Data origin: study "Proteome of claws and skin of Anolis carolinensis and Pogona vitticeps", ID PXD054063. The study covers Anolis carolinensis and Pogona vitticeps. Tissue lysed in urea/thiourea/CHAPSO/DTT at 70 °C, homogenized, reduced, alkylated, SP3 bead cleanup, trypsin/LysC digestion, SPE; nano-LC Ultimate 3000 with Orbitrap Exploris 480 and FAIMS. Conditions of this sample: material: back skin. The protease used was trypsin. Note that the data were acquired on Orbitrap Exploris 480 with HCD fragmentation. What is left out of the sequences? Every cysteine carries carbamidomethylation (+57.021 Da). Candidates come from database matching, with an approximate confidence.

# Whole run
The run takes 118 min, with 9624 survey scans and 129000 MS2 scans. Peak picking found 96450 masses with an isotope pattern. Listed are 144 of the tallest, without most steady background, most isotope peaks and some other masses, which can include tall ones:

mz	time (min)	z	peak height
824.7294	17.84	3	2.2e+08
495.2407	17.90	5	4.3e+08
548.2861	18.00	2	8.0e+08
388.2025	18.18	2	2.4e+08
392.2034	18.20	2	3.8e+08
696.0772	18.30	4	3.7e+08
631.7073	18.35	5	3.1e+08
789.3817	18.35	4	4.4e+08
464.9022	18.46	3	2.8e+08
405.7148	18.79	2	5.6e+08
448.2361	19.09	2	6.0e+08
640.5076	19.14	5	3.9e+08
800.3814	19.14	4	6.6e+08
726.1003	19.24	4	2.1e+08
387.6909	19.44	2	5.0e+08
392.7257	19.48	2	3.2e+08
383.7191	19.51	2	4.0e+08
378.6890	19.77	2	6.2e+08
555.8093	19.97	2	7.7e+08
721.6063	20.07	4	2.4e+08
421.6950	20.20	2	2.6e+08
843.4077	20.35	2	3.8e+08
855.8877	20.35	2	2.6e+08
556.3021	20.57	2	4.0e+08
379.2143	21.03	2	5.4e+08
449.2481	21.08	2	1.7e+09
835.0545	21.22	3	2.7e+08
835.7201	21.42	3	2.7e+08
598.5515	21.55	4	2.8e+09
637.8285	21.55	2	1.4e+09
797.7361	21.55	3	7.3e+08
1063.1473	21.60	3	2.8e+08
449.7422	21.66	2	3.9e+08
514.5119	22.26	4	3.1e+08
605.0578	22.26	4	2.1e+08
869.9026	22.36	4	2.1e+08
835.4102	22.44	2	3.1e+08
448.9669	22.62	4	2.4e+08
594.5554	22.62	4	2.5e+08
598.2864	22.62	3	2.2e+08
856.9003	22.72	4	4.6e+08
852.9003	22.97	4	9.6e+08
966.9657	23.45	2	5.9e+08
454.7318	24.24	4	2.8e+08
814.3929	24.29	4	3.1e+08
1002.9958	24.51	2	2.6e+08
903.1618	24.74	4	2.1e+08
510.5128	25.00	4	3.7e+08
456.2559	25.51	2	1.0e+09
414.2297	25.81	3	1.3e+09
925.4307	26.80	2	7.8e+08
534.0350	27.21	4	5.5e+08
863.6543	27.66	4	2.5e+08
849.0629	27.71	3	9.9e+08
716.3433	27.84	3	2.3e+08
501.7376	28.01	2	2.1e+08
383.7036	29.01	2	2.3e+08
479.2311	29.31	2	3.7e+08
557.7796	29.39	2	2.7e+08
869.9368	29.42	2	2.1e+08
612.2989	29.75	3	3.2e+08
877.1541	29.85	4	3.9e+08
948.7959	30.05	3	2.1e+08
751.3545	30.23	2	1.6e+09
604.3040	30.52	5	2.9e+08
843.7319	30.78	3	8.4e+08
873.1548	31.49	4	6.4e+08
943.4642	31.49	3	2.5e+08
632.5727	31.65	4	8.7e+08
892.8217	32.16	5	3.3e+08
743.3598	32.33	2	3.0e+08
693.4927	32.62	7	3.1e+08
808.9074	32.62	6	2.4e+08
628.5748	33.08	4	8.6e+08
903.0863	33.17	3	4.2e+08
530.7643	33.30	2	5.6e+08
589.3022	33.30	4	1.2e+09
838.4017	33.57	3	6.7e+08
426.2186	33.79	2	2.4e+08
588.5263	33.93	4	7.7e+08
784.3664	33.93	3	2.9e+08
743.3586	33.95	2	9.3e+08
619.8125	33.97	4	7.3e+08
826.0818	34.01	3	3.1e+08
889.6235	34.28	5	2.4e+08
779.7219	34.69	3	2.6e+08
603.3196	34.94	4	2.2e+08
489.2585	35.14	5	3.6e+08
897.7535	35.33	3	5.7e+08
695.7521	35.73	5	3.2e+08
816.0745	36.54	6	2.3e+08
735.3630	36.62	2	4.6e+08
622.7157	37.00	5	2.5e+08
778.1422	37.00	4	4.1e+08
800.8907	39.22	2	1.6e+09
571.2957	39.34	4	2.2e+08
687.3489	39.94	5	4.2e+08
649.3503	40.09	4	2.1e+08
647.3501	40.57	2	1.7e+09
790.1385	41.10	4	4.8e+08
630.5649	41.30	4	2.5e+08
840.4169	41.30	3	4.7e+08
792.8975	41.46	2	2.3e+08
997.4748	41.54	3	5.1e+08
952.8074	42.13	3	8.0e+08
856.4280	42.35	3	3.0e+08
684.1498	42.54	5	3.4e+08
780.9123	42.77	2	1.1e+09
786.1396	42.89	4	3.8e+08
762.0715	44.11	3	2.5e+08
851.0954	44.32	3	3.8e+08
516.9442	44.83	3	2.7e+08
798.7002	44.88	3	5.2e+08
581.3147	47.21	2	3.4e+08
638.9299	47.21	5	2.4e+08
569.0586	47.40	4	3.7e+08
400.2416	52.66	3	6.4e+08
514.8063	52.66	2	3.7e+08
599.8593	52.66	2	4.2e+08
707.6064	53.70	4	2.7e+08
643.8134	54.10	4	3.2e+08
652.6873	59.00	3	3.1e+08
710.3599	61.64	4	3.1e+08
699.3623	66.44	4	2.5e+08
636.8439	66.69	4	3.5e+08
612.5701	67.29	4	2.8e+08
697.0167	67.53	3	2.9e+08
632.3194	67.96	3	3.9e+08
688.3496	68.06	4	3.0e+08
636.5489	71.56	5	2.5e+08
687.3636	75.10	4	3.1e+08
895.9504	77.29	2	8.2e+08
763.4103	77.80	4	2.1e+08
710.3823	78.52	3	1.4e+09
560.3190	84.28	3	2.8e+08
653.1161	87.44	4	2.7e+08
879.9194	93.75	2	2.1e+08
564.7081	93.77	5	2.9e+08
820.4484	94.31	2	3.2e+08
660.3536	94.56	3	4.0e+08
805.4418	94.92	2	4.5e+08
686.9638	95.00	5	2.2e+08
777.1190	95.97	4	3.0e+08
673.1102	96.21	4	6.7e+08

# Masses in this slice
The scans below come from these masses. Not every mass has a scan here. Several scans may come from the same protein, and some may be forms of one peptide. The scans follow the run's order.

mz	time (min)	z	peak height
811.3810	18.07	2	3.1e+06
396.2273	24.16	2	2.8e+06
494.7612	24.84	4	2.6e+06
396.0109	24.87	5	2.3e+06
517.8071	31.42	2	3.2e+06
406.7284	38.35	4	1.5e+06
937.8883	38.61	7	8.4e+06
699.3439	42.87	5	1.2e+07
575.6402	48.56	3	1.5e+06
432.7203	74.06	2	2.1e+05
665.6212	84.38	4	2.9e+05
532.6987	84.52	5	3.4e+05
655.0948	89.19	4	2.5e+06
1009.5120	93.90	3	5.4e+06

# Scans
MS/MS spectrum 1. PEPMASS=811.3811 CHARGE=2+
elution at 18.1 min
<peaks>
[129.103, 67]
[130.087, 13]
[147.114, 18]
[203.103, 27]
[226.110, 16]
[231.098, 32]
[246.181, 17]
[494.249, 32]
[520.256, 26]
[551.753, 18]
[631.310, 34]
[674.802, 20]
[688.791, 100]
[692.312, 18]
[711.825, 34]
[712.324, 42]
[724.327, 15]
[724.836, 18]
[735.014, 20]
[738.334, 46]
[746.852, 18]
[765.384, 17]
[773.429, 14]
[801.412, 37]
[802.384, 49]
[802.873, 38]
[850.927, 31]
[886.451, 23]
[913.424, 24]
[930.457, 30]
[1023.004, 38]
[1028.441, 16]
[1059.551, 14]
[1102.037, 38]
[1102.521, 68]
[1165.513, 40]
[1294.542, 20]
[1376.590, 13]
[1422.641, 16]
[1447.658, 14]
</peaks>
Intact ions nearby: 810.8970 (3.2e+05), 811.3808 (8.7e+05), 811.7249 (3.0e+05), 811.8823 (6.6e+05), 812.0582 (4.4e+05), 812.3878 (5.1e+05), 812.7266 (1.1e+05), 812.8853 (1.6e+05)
Interpreted peaks: 147.114: y1, 246.181: y2, 520.256: y4, 692.312: y6, 494.249: b4, 631.310: b5, 801.412: b7, 930.457: b8, 1102.521: b10, 551.753: b10++, 1376.590: b12, 688.791: b12++, 738.334: b13++, 129.103: y1-H2O, 130.087: y1-NH3, 913.424: b8-NH3, 802.384: precursor-H2O++, 802.873: precursor-NH3++
Interpretation: ARHEHAVEGDCNVK
Confidence in the match: 99%
Source protein: Alpha-2-HS-glycoprotein (AHSG, A0A6J0V3W9)

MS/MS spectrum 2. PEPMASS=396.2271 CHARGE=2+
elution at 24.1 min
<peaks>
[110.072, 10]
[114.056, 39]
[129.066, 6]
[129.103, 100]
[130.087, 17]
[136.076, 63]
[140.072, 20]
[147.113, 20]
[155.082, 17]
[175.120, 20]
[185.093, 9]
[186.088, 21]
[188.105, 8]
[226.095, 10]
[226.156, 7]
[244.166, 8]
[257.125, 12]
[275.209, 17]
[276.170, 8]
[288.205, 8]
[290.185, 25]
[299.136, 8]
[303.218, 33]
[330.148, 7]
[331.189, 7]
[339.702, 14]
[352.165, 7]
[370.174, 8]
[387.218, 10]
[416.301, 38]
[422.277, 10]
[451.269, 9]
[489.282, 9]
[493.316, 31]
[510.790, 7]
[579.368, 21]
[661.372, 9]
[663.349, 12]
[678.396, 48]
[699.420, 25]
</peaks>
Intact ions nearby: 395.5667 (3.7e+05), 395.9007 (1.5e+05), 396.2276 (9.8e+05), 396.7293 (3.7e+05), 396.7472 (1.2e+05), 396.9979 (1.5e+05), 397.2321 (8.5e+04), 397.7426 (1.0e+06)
Interpreted peaks: 147.113: y1, 275.209: y2, 422.277: y3, 493.316: y4, 678.396: y6, 339.702: y6++, 114.056: b1, 299.136: b3, 370.174: b4, 129.103: y1-H2O, 130.087: y1-NH3, 661.372: y6-NH3, 331.189: y6-NH3++, 352.165: b4-H2O, 387.218: precursor-H2O++, 257.125: int. GQA
Interpretation: [Acetyl]-AGQAFKK
Confidence in the match: 98%
Source protein: 10 kDa heat shock protein, mitochondrial (HSPE1, A0A6J0TQY0)

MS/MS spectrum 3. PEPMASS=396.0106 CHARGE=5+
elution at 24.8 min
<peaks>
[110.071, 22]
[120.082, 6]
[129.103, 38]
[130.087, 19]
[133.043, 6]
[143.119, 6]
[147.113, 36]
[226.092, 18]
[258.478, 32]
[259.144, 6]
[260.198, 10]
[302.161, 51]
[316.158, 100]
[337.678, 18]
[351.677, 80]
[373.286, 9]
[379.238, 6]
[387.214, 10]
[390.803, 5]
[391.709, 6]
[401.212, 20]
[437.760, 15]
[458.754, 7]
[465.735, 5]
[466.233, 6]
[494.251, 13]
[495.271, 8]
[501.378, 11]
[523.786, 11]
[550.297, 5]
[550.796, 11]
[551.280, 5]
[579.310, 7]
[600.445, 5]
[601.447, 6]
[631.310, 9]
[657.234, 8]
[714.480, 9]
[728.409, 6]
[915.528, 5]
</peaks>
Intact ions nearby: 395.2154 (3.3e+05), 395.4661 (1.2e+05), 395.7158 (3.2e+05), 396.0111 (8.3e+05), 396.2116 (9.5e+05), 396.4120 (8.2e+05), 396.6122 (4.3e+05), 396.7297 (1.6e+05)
Against scan 1, the neutral mass is about 354.27 Da heavier. The peaks in common include that scan's b4, b5 and y1. Shifted by that mass: scan 1's y2 to 600.445 (y5 here).
Interpreted peaks: 147.113: y1, 260.198: y2, 373.286: y3, 501.378: y4, 600.445: y5, 714.480: y6, 437.760: y7++, 495.271: y8++, 523.786: y9++, 494.251: b4, 631.310: b5, 316.158: b5++, 351.677: b6++, 401.212: b7++, 465.735: b8++, 129.103: y1-H2O, 130.087: y1-NH3, 579.310: y10-H2O++, 110.071: immonium H, 133.043: immonium C(cam)
Interpretation: ARHEHAVEGDCNVKLLK
Confidence in the match: 99%
Source protein: Alpha-2-HS-glycoprotein (AHSG, A0A6J0V3W9)

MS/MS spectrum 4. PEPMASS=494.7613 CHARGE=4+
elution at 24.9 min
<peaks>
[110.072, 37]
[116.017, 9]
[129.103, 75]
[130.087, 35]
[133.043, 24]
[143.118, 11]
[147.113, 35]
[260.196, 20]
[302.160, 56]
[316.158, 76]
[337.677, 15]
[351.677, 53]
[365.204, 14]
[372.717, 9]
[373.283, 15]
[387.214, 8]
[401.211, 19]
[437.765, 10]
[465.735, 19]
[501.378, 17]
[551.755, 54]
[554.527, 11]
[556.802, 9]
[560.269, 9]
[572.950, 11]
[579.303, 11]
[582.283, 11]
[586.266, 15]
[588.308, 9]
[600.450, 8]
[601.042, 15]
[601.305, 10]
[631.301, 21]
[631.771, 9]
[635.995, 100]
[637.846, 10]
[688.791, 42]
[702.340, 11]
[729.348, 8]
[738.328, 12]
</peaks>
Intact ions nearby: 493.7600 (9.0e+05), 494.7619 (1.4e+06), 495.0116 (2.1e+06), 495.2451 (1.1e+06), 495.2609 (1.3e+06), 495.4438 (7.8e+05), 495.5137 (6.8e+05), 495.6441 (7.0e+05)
The same neutral mass as scan 3, in a different charge state and at about the same time. Recurring here: scan 3's b7++, b8++, y1, y2, y3, y4, y5 and y7++.
Interpreted peaks: 147.113: y1, 260.196: y2, 373.283: y3, 501.378: y4, 600.450: y5, 437.765: y7++, 588.308: y10++, 637.846: y11++, 365.204: b3, 631.301: b5, 316.158: b5++, 702.340: b6, 351.677: b6++, 401.211: b7++, 465.735: b8++, 551.755: b10++, 631.771: b11++, 688.791: b12++, 738.328: b13++, 572.950: b15+++, 129.103: y1-H2O, 130.087: y1-NH3, 579.303: y10-H2O++, 560.269: int. RHEH, 110.072: immonium H, 133.043: immonium C(cam)
Interpretation: ARHEHAVEGDCNVKLLK
Confidence in the match: 99%
Source protein: Alpha-2-HS-glycoprotein (AHSG, A0A6J0V3W9)

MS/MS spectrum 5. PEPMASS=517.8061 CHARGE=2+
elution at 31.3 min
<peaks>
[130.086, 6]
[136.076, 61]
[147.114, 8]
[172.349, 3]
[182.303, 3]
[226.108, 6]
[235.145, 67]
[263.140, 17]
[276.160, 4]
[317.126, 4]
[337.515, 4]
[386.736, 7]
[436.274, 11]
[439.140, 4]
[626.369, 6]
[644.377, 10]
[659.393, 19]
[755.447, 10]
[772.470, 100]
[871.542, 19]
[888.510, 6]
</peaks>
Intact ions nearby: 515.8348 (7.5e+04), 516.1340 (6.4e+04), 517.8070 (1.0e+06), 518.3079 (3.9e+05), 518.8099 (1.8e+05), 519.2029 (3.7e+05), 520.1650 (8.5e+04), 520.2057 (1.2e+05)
Interpreted peaks: 147.114: y1, 276.160: y2, 659.393: y5, 772.470: y6, 386.736: y6++, 871.542: y7, 436.274: y7++, 263.140: b2, 888.510: b7, 130.086: y1-NH3, 755.447: y6-NH3, 235.145: a2, 136.076: immonium Y
Interpretation: YVLNRIEK
Confidence in the match: 99%
Source protein: Alpha-2-HS-glycoprotein (AHSG, A0A6J0V3W9)

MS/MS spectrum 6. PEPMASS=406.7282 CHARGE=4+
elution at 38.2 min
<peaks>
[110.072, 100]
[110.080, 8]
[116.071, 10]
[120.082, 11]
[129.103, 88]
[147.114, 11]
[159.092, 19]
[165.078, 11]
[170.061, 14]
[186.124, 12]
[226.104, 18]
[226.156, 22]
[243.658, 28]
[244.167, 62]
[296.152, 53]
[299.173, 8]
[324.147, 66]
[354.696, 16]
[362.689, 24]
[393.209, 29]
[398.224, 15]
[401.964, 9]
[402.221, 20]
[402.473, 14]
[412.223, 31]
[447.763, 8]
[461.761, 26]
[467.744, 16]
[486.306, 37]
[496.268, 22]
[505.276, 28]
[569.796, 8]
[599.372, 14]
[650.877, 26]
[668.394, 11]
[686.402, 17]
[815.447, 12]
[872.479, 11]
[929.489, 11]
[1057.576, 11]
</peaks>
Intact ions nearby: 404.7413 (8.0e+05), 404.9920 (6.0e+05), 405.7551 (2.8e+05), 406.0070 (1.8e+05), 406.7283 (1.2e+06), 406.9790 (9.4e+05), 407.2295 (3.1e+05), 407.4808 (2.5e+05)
Interpreted peaks: 147.114: y1, 244.167: y2, 486.306: y5, 243.658: y5++, 650.877: y12++, 324.147: b2, 362.689: b5++, 412.223: b6++, 461.761: b7++, 505.276: b8++, 569.796: b9++, 129.103: y1-H2O, 226.156: y2-H2O, 299.173: y6-H2O++, 496.268: b8-H2O++, 296.152: a2, 393.209: a3, 402.221: precursor-H2O++++, 402.473: precursor-NH3++++, 186.124: int. GK, 599.372: int. PFRVV, 686.402: int. PFRVVS, 110.072: immonium H, 120.082: immonium F, 159.092: immonium W
Interpretation: HWPFRVVSEGGKPK
Confidence in the match: 99%
Source protein: Heat shock-related 70 kDa protein 2 (HSPA2, A0A6J0UB74)

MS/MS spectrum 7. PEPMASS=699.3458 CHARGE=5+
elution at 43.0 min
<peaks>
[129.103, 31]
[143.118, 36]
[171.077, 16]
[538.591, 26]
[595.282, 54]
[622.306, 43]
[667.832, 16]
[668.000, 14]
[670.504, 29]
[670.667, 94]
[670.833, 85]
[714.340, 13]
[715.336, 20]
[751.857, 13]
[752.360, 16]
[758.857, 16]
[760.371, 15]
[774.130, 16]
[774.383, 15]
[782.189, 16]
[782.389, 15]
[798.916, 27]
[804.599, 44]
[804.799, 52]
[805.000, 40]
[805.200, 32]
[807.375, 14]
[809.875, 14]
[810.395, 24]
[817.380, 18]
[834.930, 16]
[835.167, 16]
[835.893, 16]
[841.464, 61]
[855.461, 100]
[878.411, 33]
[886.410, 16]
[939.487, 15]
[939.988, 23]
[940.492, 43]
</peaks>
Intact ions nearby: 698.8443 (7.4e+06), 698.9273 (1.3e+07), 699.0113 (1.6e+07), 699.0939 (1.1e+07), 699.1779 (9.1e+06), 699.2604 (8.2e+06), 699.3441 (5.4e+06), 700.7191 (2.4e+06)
Interpreted peaks: none
Interpretation: no confident match

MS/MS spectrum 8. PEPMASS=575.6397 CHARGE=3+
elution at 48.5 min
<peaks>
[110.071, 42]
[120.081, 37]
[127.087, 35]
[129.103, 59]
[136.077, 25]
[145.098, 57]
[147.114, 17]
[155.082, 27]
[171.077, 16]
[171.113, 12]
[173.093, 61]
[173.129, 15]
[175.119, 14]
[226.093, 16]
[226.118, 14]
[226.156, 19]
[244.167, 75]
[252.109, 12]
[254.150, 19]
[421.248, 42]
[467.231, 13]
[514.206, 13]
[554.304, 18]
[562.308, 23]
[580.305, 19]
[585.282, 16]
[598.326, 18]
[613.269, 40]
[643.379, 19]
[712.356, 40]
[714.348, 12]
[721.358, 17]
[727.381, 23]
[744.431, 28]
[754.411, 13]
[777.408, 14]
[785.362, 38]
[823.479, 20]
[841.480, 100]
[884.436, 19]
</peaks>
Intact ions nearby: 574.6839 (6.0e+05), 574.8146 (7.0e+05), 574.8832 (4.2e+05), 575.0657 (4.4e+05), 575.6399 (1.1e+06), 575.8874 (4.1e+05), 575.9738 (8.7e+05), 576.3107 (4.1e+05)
Interpreted peaks: 147.114: y1, 244.167: y2, 643.379: y6, 744.431: y7, 841.480: y8, 421.248: y8++, 727.381: y13++, 173.093: b2, 785.362: b7, 884.436: b8, 129.103: y1-H2O, 226.156: y2-H2O, 823.479: y8-H2O, 155.082: b2-H2O, 254.150: b3-H2O, 145.098: a2, 252.109: int. HN, 514.206: int. FDHN, 598.326: int. PTGQTL, 110.071: immonium H, 120.081: immonium F
Interpretation: ATVFDHNVPTGQTLPK
Confidence in the match: 99%
Source protein: Alpha-2-HS-glycoprotein (AHSG, A0A6J0V3W9)

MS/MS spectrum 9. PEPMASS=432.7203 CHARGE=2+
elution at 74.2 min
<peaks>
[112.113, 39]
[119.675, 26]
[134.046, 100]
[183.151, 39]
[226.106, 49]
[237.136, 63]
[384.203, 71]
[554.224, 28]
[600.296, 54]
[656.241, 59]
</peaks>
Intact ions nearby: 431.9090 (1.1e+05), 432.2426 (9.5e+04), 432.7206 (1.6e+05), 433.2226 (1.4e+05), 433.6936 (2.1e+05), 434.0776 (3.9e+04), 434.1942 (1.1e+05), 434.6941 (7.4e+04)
Interpreted peaks: 134.046: y1, 237.136: b2, 384.203: b3, 600.296: b5-H2O
Interpretation: VHFFSLD
Confidence in the match: 95%
Source protein: Alpha-2-HS-glycoprotein (AHSG, A0A6J0V3W9)

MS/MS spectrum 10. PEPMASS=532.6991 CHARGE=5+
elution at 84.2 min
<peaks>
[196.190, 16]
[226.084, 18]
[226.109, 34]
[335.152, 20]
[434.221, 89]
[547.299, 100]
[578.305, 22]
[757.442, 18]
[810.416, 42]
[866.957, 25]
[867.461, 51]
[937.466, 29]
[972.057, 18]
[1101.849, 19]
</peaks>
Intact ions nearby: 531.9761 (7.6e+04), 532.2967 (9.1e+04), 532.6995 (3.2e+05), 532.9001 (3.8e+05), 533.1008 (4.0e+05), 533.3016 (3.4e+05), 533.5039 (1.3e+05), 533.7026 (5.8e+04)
Interpreted peaks: 335.152: y2, 434.221: y3, 547.299: y4, 757.442: y6, 937.466: b8, 810.416: b15++, 866.957: b16++, 578.305: b16+++, 867.461: b16++ M+1
Interpretation: IYHSHIDAPKDIATGLIGPLIVCR
Confidence in the match: 90%
Source protein: ferroxidase (CP, A0ABM5G3C7)

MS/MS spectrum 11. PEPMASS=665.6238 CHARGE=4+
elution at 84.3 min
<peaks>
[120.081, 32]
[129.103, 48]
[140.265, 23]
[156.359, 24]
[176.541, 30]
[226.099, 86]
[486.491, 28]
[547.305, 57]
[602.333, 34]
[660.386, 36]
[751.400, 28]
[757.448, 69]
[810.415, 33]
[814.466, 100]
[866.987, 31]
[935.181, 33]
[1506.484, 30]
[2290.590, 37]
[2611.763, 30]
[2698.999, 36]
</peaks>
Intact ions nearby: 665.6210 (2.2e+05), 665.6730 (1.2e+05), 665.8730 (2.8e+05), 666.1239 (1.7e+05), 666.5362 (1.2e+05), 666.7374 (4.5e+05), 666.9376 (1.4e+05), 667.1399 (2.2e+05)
Same neutral mass as scan 10, at another charge and at about the same time. Recurring here: that scan's b15++, y4 and y6.
Interpreted peaks: 547.305: y4, 660.386: y5, 757.448: y6, 814.466: y7, 751.400: b6, 810.415: b15++
Interpretation: IYHSHIDAPKDIATGLIGPLIVCR
Confidence in the match: 90%
Source protein: ferroxidase (CP, A0ABM5G3C7)

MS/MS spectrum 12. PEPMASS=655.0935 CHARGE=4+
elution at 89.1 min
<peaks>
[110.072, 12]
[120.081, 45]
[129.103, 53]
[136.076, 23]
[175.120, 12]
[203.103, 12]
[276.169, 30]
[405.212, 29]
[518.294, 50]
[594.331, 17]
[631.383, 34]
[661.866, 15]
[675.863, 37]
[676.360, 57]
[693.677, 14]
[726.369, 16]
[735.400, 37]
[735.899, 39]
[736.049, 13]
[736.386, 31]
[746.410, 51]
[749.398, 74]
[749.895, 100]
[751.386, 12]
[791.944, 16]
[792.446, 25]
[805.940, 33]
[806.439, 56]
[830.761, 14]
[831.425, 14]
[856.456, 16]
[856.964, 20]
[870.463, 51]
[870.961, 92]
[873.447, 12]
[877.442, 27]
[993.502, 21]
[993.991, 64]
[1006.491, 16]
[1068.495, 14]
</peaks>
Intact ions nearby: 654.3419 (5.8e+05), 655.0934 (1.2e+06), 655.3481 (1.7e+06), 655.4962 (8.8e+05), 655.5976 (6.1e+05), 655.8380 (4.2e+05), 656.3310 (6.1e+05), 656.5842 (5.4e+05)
Interpreted peaks: 175.120: y1, 276.169: y2, 405.212: y3, 518.294: y4, 631.383: y5, 746.410: y6, 1006.491: y8, 594.331: b10++, 675.863: b11++, 749.398: b12++, 805.940: b13++, 870.463: b14++, 993.502: b16++, 110.072: immonium H, 120.081: immonium F, 136.076: immonium Y, 676.360: b11++ M+1, 749.895: b12++ M+1, 806.439: b13++ M+1, 870.961: b14++ M+1
Interpretation: MIPRRPHGEIYFLEMDLLETR as its M+1 isotope
Confidence in the match: 99%
Source protein: Alpha-2-HS-glycoprotein (AHSG, A0A6J0V3W9)

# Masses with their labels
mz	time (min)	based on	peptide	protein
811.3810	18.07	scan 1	ARHEHAVEGDCNVK	AHSG
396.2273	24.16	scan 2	[Acetyl]-AGQAFKK	HSPE1
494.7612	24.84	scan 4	ARHEHAVEGDCNVKLLK	AHSG
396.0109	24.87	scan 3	ARHEHAVEGDCNVKLLK	AHSG
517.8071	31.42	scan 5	YVLNRIEK	AHSG
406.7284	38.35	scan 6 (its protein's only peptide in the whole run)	HWPFRVVSEGGKPK	HSPA2 (rests on one peptide)
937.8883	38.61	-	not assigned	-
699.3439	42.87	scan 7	not assigned	-
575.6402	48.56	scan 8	ATVFDHNVPTGQTLPK	AHSG
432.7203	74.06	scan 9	VHFFSLD	AHSG
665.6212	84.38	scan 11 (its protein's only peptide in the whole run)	IYHSHIDAPKDIATGLIGPLIVCR	ferroxidase (A0ABM5G3C7) (rests on one peptide)
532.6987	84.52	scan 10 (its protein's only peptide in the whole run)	IYHSHIDAPKDIATGLIGPLIVCR	ferroxidase (A0ABM5G3C7) (rests on one peptide)
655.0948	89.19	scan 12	MIPRRPHGEIYFLEMDLLETR as its M+1 isotope	AHSG
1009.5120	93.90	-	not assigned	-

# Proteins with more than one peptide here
- Scans 1, 3, 4, 5, 8, 9 and 12: 6 peptides of Alpha-2-HS-glycoprotein (AHSG, A0A6J0V3W9). These scans cover residues 59-66, 69-89, 105-121, 236-251 and 345-351 of its 351 residues.